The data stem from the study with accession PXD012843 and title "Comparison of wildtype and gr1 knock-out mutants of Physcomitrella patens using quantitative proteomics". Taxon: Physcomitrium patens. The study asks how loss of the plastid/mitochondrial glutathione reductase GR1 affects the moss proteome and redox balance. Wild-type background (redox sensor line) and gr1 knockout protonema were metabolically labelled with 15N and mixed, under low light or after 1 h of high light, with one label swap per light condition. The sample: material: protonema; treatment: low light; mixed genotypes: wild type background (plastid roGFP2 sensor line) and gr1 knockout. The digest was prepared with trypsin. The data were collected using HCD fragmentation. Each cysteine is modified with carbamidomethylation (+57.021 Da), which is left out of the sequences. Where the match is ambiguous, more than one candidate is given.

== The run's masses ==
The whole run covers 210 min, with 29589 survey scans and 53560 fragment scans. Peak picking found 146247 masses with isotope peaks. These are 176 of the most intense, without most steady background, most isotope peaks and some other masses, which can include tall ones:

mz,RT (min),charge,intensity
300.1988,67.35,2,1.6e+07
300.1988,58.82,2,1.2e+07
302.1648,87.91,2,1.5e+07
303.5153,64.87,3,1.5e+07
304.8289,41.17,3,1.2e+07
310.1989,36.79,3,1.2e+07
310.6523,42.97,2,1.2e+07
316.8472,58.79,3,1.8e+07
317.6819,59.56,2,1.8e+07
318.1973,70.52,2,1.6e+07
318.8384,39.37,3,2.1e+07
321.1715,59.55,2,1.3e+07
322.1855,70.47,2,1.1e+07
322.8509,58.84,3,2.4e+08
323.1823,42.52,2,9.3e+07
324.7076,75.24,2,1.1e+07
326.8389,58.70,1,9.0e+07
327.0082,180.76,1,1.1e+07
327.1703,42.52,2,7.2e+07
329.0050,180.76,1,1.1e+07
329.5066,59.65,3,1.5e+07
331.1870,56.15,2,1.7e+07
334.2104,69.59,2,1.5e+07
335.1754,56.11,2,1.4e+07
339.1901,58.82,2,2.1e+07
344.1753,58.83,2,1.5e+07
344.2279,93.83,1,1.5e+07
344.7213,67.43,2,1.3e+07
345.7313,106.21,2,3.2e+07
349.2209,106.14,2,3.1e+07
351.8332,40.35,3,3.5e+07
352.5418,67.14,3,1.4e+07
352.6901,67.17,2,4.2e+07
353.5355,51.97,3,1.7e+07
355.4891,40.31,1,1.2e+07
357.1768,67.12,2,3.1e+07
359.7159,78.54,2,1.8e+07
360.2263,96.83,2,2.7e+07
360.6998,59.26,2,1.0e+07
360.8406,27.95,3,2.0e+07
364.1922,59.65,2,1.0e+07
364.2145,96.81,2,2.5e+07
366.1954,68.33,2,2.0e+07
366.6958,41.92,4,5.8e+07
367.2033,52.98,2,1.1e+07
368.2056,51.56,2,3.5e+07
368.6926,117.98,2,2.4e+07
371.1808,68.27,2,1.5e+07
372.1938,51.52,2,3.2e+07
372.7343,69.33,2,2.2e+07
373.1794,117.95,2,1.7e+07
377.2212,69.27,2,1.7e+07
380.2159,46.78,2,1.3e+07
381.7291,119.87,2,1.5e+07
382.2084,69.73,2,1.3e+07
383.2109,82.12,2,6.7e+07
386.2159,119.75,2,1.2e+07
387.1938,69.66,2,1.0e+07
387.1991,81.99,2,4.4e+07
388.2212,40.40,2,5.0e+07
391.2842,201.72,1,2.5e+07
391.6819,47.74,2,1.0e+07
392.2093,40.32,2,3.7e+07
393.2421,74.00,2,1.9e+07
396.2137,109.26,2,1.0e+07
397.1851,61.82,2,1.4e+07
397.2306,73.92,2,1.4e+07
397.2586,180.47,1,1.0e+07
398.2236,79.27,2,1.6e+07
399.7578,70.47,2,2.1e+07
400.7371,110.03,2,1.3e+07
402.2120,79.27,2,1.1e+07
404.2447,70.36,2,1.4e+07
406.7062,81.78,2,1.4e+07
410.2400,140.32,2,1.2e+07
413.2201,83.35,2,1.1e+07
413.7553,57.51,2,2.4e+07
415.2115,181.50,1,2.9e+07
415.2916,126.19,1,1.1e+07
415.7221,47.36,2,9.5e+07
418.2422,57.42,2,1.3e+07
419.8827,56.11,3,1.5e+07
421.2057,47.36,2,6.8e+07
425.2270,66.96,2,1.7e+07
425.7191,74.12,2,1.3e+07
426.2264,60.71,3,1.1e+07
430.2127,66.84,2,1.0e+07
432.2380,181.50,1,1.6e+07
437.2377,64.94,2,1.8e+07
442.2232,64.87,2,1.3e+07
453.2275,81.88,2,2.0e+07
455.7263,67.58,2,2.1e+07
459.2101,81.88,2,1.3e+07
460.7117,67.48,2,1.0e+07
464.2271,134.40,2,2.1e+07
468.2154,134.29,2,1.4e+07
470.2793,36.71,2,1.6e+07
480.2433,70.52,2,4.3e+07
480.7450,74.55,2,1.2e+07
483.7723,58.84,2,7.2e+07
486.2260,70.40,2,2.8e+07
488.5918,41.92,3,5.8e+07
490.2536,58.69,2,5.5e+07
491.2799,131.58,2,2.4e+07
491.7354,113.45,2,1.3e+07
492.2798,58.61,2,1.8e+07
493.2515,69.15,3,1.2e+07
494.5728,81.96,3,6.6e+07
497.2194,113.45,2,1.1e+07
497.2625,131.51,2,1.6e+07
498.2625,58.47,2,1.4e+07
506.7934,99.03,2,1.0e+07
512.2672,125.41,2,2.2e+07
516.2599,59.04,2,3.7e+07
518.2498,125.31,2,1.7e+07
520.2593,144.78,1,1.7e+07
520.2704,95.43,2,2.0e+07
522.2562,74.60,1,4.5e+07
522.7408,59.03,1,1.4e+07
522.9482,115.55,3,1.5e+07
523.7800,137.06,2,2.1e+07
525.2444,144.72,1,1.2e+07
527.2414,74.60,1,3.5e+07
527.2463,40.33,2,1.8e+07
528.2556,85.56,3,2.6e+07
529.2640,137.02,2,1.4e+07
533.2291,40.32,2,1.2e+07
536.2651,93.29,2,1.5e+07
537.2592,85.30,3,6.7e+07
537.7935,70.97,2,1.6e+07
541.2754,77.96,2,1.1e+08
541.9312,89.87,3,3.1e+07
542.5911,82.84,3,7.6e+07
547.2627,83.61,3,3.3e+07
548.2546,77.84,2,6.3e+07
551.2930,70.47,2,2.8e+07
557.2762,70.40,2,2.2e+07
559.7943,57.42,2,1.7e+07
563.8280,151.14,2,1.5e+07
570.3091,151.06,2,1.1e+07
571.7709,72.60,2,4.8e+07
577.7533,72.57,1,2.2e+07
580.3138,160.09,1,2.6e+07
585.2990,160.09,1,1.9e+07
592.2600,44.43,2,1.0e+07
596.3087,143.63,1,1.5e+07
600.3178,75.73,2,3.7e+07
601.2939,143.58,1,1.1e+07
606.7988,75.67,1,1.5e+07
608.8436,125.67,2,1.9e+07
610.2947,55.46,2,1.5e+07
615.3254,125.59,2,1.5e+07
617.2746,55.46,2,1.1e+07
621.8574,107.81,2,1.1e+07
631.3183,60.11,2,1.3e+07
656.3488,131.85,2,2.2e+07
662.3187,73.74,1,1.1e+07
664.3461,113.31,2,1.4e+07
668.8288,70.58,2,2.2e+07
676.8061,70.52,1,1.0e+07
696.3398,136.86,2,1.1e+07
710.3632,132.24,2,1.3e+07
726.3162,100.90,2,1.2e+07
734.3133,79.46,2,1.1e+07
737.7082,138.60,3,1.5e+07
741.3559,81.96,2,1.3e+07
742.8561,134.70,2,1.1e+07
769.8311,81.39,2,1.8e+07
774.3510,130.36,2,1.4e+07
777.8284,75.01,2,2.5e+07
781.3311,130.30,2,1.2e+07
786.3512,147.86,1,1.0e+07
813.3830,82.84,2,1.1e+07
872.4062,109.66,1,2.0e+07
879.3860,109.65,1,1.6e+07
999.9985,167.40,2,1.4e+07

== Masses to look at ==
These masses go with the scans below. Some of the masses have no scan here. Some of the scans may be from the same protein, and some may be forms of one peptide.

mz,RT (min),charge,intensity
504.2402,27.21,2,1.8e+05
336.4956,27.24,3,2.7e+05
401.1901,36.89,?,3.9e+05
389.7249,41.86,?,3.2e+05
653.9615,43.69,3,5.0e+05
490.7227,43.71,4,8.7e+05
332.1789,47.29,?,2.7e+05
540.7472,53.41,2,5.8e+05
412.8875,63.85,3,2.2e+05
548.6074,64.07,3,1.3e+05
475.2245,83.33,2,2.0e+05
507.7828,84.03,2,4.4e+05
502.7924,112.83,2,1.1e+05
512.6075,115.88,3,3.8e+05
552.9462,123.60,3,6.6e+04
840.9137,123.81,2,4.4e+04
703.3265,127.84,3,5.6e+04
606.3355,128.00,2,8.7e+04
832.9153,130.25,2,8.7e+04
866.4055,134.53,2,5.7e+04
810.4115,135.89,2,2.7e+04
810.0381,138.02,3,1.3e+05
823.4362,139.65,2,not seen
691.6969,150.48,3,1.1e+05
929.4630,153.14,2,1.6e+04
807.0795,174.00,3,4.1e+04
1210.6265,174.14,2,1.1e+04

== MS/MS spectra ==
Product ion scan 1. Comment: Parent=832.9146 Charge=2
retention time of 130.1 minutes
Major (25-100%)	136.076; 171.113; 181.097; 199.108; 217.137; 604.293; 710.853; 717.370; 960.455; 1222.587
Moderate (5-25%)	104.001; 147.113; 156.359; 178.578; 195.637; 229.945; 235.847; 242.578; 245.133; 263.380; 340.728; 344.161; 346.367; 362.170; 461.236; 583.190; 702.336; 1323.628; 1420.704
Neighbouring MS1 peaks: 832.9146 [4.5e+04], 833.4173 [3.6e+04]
Fragment annotation:
604.293	y6+
710.853	y13++
217.137	a2+
199.108	internal-PT
960.455	y9+
1222.587	y11+
136.076	imm Y
171.113	internal-PT-CO
717.370	y7+
181.097	internal-PT-H2O
362.170	internal-PTY
147.113	y1+
344.161	internal-PTY-H2O
1323.628	y12+
702.336	y13-NH3++
461.236	internal-PTYV
1420.704	y13+
245.133	b2+
Peptide: MLPTYVENLPSGSEK
Probability: 0.99
Protein: Phosphotransferase (HXK1, Q6X271)

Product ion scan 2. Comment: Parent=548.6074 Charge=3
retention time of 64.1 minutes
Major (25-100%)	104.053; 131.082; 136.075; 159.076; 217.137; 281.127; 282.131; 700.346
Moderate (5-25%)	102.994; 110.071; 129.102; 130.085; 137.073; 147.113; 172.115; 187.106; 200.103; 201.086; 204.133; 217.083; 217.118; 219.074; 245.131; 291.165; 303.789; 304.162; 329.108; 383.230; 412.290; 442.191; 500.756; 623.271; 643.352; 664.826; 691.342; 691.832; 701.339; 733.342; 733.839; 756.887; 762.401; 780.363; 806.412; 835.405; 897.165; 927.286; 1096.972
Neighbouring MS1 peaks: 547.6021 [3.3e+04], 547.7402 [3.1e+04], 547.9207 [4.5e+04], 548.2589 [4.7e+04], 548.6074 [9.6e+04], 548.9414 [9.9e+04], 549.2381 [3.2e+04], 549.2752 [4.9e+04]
Fragment annotation:
217.137	a2+
700.346	y15++
104.053	imm M
129.102	y1-H2O+
245.131	b2+
664.826	y14++
200.103	internal-AAG
291.165	y3+
147.113	y1+
500.756	y10++
691.342	y15-H2O++
691.832	y15-NH3++
762.401	y8+
204.133	y2+
756.887	y16++
110.071	imm H
130.085	y1-NH3+
187.106	y2-NH3+
Peptide: MLAAGAEHTAAVTESGK
Probability: 0.99
Protein: RCC1-like domain-containing protein (LOC112280215, A0A2K1KUM5)

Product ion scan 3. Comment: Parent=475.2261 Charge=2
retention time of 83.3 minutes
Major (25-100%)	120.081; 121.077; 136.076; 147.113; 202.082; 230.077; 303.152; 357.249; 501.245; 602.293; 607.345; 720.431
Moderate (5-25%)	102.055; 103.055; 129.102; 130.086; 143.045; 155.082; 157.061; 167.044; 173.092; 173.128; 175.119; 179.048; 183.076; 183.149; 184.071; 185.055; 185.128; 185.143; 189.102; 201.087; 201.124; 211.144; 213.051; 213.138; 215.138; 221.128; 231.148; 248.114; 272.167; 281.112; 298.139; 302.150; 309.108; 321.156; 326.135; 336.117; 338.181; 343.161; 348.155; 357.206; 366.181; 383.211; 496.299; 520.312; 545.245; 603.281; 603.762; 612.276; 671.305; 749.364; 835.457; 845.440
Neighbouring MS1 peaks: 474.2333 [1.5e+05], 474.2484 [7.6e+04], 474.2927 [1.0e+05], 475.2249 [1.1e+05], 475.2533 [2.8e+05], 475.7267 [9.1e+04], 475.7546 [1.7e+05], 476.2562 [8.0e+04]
Fragment annotation:
120.081	imm F
136.076	imm Y
602.293	y4+
501.245	y3+
338.181	y2+
175.119	y1+
173.092	a2+
749.364	y5+
183.076	b2-H2O+
102.055	a1+
321.156	y2-NH3+
201.087	b2+
348.155	b3+
366.181	y5-H2O++
Peptide: EAFTYYR
Probability: 0.99
Protein: Photosystem I assembly protein Ycf3 (ycf3, Q6YXP2)

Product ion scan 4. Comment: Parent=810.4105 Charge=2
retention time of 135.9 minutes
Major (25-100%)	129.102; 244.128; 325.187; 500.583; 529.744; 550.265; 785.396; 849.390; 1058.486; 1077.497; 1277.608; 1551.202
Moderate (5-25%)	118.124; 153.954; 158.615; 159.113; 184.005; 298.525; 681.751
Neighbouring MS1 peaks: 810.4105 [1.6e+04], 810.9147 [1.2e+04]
Fragment annotation:
849.390	y7+
785.396	y7-CH4SO+
1077.497	y9+
129.102	a2+
244.128	b3+
550.265	y4+
325.187	b4-H2O+
1277.608	y11+
Peptide: VGSVSIDLPAMM(ox)QQK
Probability: 0.85
Could also be: VGSVSIDLPAM(ox)MQQK [0.05]
Protein: Dihydrolipoyl dehydrogenase (LOC112294508, A9SNH9)

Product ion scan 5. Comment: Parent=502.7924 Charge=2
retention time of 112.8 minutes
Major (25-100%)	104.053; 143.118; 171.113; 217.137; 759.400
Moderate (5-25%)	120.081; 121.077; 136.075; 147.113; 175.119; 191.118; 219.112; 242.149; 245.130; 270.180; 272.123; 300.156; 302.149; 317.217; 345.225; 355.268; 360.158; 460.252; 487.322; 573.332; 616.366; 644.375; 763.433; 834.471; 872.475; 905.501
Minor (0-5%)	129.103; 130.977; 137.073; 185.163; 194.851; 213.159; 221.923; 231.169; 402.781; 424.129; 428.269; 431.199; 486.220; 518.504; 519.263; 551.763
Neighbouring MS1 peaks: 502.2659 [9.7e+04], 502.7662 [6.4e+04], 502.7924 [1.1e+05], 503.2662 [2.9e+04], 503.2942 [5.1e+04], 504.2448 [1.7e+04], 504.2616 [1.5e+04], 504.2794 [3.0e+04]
Fragment annotation:
759.400	b8+
143.118	a2+
171.113	b2+
120.081	imm F
834.471	y8+
242.149	b3+
616.366	y6+
905.501	y9+
317.217	y3+
763.433	y7+
487.322	y5+
147.113	y1+
191.118	internal-AF-CO
219.112	internal-AF
300.156	internal-EGI
129.103	y1-H2O+
Peptide: VAAFEGIAVK
Probability: 0.99
Protein: RCC1-like domain-containing protein (LOC112280215, A0A2K1KUM5)
Likely co-fragmented peptide: MIDAIDAVR [z=2] - y1+ 175.119, b2+ 245.130, y3+ 345.225, b3+ 360.158, y4+ 460.252, y5+ 573.332, y6+ 644.375, y8+ 872.475

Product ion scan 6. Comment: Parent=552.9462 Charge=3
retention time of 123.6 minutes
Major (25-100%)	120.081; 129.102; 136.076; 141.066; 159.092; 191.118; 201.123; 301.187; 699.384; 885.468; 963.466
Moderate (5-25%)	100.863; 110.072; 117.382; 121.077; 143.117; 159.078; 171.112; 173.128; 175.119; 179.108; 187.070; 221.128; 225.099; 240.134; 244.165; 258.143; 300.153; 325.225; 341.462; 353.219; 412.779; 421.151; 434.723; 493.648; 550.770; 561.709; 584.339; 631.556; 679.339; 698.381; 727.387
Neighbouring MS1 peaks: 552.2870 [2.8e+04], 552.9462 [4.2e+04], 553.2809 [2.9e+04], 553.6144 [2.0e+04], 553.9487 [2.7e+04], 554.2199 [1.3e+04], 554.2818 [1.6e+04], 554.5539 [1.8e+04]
Fragment annotation:
120.081	imm F
129.102	y1-H2O+
301.187	y3+
963.466	y9+
679.339	y13++
110.072	imm H
240.134	internal-AVS-H2O
258.143	internal-AVS
550.770	y10++
159.078	a2+
187.070	b2+
300.153	b3+
244.165	y2+
Peptide: ADLAVSHSLDAEFGPK
Probability: 0.90
Protein: Uncharacterized protein (LOC112294852, A9SDL2)

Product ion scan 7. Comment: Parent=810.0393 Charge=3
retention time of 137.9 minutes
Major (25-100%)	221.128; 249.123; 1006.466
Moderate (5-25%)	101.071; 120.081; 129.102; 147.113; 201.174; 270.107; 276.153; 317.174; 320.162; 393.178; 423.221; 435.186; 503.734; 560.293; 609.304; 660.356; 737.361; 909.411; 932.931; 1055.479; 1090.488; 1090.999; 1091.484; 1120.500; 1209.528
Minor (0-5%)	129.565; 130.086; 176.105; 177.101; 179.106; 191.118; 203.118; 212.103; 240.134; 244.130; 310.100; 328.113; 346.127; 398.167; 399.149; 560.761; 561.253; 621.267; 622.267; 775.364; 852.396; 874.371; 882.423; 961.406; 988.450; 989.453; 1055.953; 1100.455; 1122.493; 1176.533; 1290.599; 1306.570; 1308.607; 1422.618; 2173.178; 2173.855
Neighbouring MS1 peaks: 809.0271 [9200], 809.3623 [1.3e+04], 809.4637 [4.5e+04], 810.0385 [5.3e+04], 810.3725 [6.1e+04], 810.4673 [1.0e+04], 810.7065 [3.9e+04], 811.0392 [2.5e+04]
Fragment annotation:
221.128	a2+
1006.466	y8+
249.123	b2+
503.734	y8++
120.081	imm F
1090.999	y19++ isotope
1120.500	y9+
129.102	y1-H2O+
1090.488	y19++
909.411	y7+
147.113	y1+
737.361	y5+
932.931	y16++
276.153	y2+
1209.528	b11+
320.162	b3+
435.186	b4+
270.107	internal-PGD
609.304	y4+
423.221	y3+
101.071	imm Q
852.396	y6+
989.453	b9-H2O+
1422.618	b13+
244.130	internal-DK
130.086	y1-NH3+
1122.493	b10+
988.450	y8-H2O+
560.761	y9++
882.423	y15++
1308.607	b12+
398.167	internal-PGDQ
212.103	internal-NP
328.113	internal-DET-H2O
346.127	internal-DET
1290.599	b12-H2O+
775.364	y13++
Peptide: TFADETVDKDSVNPGDQWFEK
Probability: 0.99
Protein: Phosphotransferase (HXK1, Q6X271)

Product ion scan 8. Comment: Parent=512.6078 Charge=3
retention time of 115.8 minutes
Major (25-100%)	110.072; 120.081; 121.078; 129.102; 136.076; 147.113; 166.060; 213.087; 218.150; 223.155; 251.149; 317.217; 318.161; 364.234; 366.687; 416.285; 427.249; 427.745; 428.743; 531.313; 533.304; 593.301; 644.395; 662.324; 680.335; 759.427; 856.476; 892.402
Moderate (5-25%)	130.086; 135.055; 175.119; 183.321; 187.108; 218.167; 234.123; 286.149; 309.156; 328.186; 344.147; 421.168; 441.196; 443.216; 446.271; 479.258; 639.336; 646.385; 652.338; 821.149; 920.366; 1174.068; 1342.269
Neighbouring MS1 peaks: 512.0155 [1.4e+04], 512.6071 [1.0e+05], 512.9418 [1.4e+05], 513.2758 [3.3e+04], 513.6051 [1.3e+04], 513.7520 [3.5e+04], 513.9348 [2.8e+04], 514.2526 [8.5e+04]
Fragment annotation:
759.427	y7+
251.149	b2+
428.743	y8++
218.150	y2+
593.301	b5+
129.102	y1-H2O+
110.072	imm H
213.087	internal-PD
856.476	y8+
531.313	y5+
680.335	b6+
364.234	b3+
662.324	b6-H2O+
644.395	y6+
147.113	y1+
223.155	a2+
892.402	b8+
416.285	y4+
317.217	y3+
479.258	b4+
130.086	y1-NH3+
443.216	internal-DLDV
652.338	a6+
344.147	internal-DLD
328.186	internal-LDV
639.336	internal-PDLDVV
441.196	internal-PDLD
Peptide: IHLDNSPDLDVVAK
Probability: 0.99
Protein: Phosphotransferase (HXK1, Q6X271)

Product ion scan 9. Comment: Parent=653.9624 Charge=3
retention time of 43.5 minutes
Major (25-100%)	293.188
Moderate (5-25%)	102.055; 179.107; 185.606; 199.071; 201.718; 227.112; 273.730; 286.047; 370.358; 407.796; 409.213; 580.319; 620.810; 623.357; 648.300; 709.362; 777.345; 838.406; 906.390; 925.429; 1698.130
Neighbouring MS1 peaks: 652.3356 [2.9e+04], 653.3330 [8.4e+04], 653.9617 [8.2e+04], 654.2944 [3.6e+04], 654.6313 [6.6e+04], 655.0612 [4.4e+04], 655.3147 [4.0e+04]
Fragment annotation:
102.055	imm E
580.319	y5+
709.362	y6+
648.300	b6+
906.390	b8+
227.112	b2-NH3+
777.345	b7+
925.429	y8+
838.406	y7+
Peptide: SRPSYGEEESEEGGYRK
Probability: 0.90
Protein: Uncharacterized protein (LOC112292478, A0A2K1JBL5)

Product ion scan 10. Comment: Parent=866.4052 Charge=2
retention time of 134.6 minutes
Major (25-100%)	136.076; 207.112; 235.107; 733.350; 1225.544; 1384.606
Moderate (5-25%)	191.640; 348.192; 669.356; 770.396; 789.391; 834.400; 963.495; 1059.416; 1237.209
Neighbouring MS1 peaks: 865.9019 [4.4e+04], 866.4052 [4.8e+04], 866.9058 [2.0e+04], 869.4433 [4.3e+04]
Fragment annotation:
235.107	b2+
733.350	y7+
207.112	a2+
136.076	imm Y
1225.544	y11+
834.400	y8+
669.356	y7-CH4SO+
348.192	b3+
Peptide: YAISADEFTPDM(ox)VGAK via the M+1 peak
Probability: 0.90
Protein: Uncharacterized protein (LOC112285932, A0A2K1K6D3)

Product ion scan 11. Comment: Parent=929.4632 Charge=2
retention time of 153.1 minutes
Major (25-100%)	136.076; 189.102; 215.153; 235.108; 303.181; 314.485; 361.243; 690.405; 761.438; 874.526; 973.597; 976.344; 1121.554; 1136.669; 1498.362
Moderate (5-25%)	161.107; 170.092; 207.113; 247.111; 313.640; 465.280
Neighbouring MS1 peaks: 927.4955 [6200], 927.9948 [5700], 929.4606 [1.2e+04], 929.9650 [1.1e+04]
Fragment annotation:
136.076	imm Y
874.526	y8+
973.597	y9+
690.405	y6+
761.438	y7+
235.108	b2+
1136.669	y10+
361.243	y3+
207.113	a2+
Peptide: YANDEEYVLASEITIK
Probability: 0.90
Protein: Plastid lipid-associated protein/fibrillin conserved domain-containing protein (LOC112275294, A9RJA2)

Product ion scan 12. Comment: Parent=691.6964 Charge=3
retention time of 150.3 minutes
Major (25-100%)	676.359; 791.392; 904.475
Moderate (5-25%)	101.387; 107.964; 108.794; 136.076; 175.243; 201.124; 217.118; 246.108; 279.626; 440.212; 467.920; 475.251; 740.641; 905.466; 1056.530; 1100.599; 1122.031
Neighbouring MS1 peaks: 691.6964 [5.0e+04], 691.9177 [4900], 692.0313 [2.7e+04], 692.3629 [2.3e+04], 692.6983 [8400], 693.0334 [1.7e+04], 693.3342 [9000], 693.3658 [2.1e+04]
Fragment annotation:
791.392	y8+
676.359	y7+
904.475	y9+
201.124	internal-VT
1056.530	b10+
440.212	internal-PNEV
Peptide: ITSPNEVTVDLLDGGSQTVK
Probability: 0.60
Protein: Dihydrolipoyl dehydrogenase (LOC112294508, A9SNH9), if the peptide is right

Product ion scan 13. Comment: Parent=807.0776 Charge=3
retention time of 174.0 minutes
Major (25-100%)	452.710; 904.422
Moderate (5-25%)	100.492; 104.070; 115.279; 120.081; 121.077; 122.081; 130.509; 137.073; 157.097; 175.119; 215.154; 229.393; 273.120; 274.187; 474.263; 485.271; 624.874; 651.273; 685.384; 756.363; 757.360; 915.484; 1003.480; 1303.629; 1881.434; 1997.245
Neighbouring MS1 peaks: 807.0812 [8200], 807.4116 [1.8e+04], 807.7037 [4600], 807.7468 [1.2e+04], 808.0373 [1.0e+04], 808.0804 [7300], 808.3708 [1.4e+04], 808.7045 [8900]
Fragment annotation:
904.422	y8+
452.710	y8++
1003.480	y9+
474.263	y4+
120.081	imm F
1303.629	b13+
685.384	b7+
485.271	b5+
274.187	y2+
175.119	y1+
273.120	internal-GSQ
Peptide: LGSQVTVVEFGDAIVPSMDAEVR
Probability: 0.90
Protein: Dihydrolipoyl dehydrogenase (LOC112294508, A9SNH9)

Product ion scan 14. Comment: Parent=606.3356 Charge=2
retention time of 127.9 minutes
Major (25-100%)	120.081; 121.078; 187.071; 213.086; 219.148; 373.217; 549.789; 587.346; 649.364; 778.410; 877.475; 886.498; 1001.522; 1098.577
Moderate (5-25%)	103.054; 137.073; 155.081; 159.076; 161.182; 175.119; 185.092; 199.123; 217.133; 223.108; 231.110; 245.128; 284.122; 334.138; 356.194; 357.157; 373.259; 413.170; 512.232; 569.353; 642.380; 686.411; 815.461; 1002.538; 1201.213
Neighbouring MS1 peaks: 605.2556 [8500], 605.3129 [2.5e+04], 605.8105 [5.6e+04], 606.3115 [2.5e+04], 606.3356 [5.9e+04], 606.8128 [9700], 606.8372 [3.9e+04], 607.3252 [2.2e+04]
Fragment annotation:
549.789	y10++
886.498	y8+
587.346	y5+
1001.522	y9+
1098.577	y10+
284.122	internal-PDA
686.411	y6+
175.119	y1+
815.461	y7+
512.232	internal-PDAEV
373.259	y3+
Peptide: IPDAEVVDVVR
Probability: 0.99
Protein: glycine--tRNA ligase (LOC112283856, A0A2K1KE97)
Likely co-fragmented peptide: GEFVEYIPTR [z=2] - b2+ 187.071, b3+ 334.138, y3+ 373.217, y5+ 649.364, y6+ 778.410, y7+ 877.475

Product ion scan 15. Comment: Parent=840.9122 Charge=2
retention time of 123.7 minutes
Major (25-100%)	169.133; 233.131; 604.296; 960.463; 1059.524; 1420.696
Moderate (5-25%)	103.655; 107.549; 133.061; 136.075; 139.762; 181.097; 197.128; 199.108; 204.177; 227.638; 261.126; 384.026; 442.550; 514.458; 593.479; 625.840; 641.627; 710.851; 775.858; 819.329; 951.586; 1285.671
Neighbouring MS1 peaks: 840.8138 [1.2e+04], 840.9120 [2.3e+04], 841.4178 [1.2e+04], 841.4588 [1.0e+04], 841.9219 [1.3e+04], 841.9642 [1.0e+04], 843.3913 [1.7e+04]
Compared with scan 1, the neutral mass is about 16.00 Da heavier. Shared peaks include that scan's y6+, y9+, y13+ and y13++. Shifted by that mass: that scan's b2+ to 261.126.
Fragment annotation:
233.131	a2+
604.296	y6+
960.463	y9+
1420.696	y13+
1059.524	y10+
197.128	b2-CH4SO+
710.851	y13++
199.108	internal-PT
261.126	b2+
181.097	internal-PT-H2O
136.075	imm Y
Peptide: M(ox)LPTYVENLPSGSEK
Probability: 0.90
Protein: Phosphotransferase (HXK1, Q6X271)

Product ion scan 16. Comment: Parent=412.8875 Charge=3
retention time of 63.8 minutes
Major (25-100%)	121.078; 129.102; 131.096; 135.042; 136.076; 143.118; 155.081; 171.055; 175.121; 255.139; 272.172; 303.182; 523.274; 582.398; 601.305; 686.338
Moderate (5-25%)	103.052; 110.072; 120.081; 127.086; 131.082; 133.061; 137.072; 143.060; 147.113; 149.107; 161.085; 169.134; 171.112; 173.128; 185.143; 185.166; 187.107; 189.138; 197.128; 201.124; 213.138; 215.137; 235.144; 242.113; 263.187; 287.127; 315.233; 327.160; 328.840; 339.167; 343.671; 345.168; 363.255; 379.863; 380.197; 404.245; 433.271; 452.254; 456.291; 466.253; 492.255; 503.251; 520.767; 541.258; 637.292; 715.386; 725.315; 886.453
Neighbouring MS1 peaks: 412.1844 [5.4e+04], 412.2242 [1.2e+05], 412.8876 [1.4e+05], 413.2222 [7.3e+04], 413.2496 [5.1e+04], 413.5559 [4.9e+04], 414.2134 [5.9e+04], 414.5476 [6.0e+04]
Fragment annotation:
136.076	imm Y
523.274	y5+
686.338	y6+
272.172	y2+
175.121	y1+
110.072	imm H
380.197	y11+++ isotope
520.767	y10++
379.863	y11+++
492.255	y9++
886.453	y8+
466.253	y4+
343.671	y6++
242.113	internal-GPS
197.128	b2+
169.134	a2+
452.254	internal-PGPSI
339.167	internal-PGPS
Peptide: VPGPSIYGGHPR
Probability: 0.99
Protein: Uncharacterized protein (LOC112292478, A0A2K1JBL5)

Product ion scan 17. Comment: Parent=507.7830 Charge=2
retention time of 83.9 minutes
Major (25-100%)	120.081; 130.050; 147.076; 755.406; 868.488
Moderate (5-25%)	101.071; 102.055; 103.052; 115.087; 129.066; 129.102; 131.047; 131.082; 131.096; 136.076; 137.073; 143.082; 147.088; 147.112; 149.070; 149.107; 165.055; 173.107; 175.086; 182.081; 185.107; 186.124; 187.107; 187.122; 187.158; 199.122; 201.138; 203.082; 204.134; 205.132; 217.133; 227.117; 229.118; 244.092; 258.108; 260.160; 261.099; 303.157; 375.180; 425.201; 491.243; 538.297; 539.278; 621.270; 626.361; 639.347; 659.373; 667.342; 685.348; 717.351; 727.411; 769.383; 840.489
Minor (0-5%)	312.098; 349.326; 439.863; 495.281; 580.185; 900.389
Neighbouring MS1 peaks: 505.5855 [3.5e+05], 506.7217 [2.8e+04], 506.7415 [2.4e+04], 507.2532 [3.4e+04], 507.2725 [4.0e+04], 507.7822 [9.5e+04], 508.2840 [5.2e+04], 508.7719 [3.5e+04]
Fragment annotation:
755.406	b7+
147.076	y2+
868.488	b8+
727.411	y7+
840.489	a8+
260.160	y3+
129.066	y2-H2O+
187.107	b2+
Peptide: SVTPVDRLGA
Probability: 0.90
Protein: Uncharacterized protein (PHYPA_027398, A0A2K1IP75)

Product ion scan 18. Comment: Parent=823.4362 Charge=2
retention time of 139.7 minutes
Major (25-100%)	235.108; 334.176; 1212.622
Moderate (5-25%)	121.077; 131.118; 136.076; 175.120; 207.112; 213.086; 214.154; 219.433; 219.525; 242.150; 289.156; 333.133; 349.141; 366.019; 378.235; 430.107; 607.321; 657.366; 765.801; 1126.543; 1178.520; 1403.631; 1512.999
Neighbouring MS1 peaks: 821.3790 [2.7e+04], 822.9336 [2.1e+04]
Fragment annotation:
1212.622	y11+
235.108	b2+
334.176	b3+
657.366	y6+
136.076	imm Y
207.112	a2+
213.086	internal-PD
175.120	y1+
Peptide: YAVVPDETIGPLTNR via the M+1 peak
Probability: 0.90
Protein: RCC1-like domain-containing protein (LOC112280215, A0A2K1KUM5)

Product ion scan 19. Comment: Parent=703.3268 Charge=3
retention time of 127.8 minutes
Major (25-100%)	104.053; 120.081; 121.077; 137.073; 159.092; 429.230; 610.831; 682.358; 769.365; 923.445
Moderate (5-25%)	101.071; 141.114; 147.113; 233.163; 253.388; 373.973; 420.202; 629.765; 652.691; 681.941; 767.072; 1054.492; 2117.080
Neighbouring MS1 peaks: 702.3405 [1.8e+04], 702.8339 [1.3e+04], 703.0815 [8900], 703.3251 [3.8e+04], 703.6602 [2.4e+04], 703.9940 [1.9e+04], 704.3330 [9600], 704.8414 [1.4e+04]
Fragment annotation:
120.081	imm F
923.445	b8+
682.358	y6+
769.365	b6+
104.053	imm M
233.163	a2+
1054.492	b9+
147.113	y1+
101.071	imm Q
Peptide: LFQEHNPGMDEQGFMTVK
Probability: 0.90
Protein: Plastid lipid-associated protein/fibrillin conserved domain-containing protein (LOC112275294, A9RJA2)

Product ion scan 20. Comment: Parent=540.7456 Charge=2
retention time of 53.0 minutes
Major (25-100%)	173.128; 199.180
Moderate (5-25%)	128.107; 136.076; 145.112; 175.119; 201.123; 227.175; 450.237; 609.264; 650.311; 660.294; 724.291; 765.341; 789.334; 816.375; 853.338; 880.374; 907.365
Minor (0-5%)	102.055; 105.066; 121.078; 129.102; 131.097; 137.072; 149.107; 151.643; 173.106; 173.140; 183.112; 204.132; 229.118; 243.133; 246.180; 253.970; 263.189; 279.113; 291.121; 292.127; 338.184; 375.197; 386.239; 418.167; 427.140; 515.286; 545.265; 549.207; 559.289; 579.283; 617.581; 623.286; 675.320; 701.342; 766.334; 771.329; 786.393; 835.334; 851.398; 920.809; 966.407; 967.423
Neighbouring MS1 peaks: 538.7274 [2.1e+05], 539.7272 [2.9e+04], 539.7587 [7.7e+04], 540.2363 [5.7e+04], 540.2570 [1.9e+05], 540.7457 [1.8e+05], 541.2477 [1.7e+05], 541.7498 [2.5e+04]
Fragment annotation:
173.128	a2+
880.374	y8+
201.123	b2+
816.375	y8-CH4SO+
450.237	y4+
650.311	y6+
765.341	y7+
579.283	y5+
386.239	y4-CH4SO+
129.102	y1-H2O+
183.112	b2-H2O+
701.342	y7-CH4SO+
246.180	y2+
102.055	imm E
Peptide: SIDDAEGM(ox)VK
Probability: 0.99
Protein: Dihydrolipoyl dehydrogenase (LOC112294508, A9SNH9)
Likely co-fragmented peptide: LLEDSM(ox)AER [z=2] - y1+ 175.119, b2+ 227.175, y3+ 375.197, y5+ 609.264, y6+ 724.291, y7+ 853.338

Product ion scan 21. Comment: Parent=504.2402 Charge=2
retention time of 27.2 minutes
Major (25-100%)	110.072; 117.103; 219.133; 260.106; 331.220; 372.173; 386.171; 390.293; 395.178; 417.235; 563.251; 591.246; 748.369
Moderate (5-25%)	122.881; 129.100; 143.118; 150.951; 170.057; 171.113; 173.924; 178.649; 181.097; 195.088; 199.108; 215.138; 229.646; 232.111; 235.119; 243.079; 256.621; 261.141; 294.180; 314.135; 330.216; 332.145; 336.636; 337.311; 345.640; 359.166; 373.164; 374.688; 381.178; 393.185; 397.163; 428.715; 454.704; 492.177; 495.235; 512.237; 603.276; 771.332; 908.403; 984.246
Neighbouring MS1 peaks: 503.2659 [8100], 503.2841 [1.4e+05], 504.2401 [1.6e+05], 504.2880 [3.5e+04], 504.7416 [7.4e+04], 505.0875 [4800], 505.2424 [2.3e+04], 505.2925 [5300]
Fragment annotation:
386.171	b7-H2O++
395.178	b7++
591.246	b5+
748.369	y7+
563.251	a5+
110.072	imm H
417.235	y4+
260.106	b2+
219.133	y2+
199.108	internal-PT
332.145	internal-HGH
181.097	internal-PT-H2O
232.111	a2+
215.138	internal-TL
771.332	b7-H2O+
397.163	b3+
195.088	internal-HG
454.704	y8++
495.235	p-H2O++
235.119	internal-HP
908.403	y8+
171.113	internal-PT-CO
492.177	internal-CHGH
393.185	internal-GHPT
374.688	y7++
Peptide: VCHGHPTLS
Probability: 0.98
Protein: Dihydrolipoyl dehydrogenase (LOC112294508, A9SNH9)

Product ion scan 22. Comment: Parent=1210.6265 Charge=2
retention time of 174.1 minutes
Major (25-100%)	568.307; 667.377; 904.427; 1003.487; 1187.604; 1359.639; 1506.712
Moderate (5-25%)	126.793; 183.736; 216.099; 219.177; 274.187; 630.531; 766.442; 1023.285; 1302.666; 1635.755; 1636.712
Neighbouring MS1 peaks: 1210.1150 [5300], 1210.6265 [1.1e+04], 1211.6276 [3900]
Fragment annotation:
904.427	y8+
1003.487	y9+
1359.639	y13+
667.377	b7-H2O+
1187.604	y11+
1506.712	y14+
568.307	b6-H2O+
1635.755	y15+
766.442	b8-H2O+
274.187	y2+
216.099	internal-SQ
Peptide: LGSQVTVVEFGDAIVPSMDAEVR via the M+1 peak
Probability: 0.90
Protein: Dihydrolipoyl dehydrogenase (LOC112294508, A9SNH9)

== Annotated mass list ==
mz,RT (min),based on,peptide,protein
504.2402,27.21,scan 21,VCHGHPTLS,Dihydrolipoyl dehydrogenase (A9SNH9)
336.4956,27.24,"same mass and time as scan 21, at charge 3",VCHGHPTLS,Dihydrolipoyl dehydrogenase (A9SNH9)
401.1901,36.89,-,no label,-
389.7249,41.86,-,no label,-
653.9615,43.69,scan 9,SRPSYGEEESEEGGYRK,Uncharacterized protein (A0A2K1JBL5)
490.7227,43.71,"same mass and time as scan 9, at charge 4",SRPSYGEEESEEGGYRK,Uncharacterized protein (A0A2K1JBL5)
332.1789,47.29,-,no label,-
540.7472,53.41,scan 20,SIDDAEGM(ox)VK,Dihydrolipoyl dehydrogenase (A9SNH9)
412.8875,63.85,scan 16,VPGPSIYGGHPR,Uncharacterized protein (A0A2K1JBL5)
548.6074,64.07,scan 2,MLAAGAEHTAAVTESGK,RCC1-like domain-containing protein (A0A2K1KUM5)
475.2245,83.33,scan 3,EAFTYYR,ycf3
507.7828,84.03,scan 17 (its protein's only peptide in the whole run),SVTPVDRLGA,Uncharacterized protein (A0A2K1IP75) (rests on one peptide)
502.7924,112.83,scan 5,VAAFEGIAVK,RCC1-like domain-containing protein (A0A2K1KUM5)
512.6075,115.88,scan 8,IHLDNSPDLDVVAK,HXK1
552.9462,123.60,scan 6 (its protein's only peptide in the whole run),ADLAVSHSLDAEFGPK,Uncharacterized protein (A9SDL2) (rests on one peptide)
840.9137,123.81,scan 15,M(ox)LPTYVENLPSGSEK,HXK1
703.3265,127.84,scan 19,LFQEHNPGMDEQGFMTVK,Plastid lipid-associated protein/fibrillin conserved domain-containing protein (A9RJA2)
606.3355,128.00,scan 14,IPDAEVVDVVR,glycine--tRNA ligase (A0A2K1KE97)
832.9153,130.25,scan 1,MLPTYVENLPSGSEK,HXK1
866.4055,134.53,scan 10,YAISADEFTPDM(ox)VGAK via the M+1 peak,Uncharacterized protein (A0A2K1K6D3)
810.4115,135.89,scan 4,VGSVSIDLPAMM(ox)QQK (site uncertain),Dihydrolipoyl dehydrogenase (A9SNH9)
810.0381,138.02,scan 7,TFADETVDKDSVNPGDQWFEK,HXK1
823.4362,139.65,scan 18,YAVVPDETIGPLTNR via the M+1 peak,RCC1-like domain-containing protein (A0A2K1KUM5)
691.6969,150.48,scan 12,ITSPNEVTVDLLDGGSQTVK (uncertain),"Dihydrolipoyl dehydrogenase (A9SNH9), if the peptide is right"
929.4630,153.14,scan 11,YANDEEYVLASEITIK,Plastid lipid-associated protein/fibrillin conserved domain-containing protein (A9RJA2)
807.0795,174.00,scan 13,LGSQVTVVEFGDAIVPSMDAEVR,Dihydrolipoyl dehydrogenase (A9SNH9)
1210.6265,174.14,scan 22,LGSQVTVVEFGDAIVPSMDAEVR via the M+1 peak,Dihydrolipoyl dehydrogenase (A9SNH9)

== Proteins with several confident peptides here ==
- Scans 1, 7, 8 and 15: 3 peptides of Phosphotransferase (HXK1, Q6X271). These scans cover residues 95-109, 315-335 and 382-395 of its 513 residues.
- Scans 2, 5 and 18: 3 peptides of RCC1-like domain-containing protein (LOC112280215, A0A2K1KUM5). These scans cover residues 165-191 and 406-420 of its 459 residues.
- Scans 4, 13, 20, 21 and 22: 4 peptides of Dihydrolipoyl dehydrogenase (LOC112294508, A9SNH9). These scans cover residues 110-124, 232-254, 426-435 and 478-486 of its 503 residues. Scan 12 may belong here too.
- Scans 9 and 16: 2 peptides of Uncharacterized protein (LOC112292478, A0A2K1JBL5). These scans cover residues 67-78 and 153-169 of its 338 residues.
- Scans 11 and 19: 2 peptides of Plastid lipid-associated protein/fibrillin conserved domain-containing protein (LOC112275294, A9RJA2). These scans cover residues 266-281 and 336-353 of its 393 residues.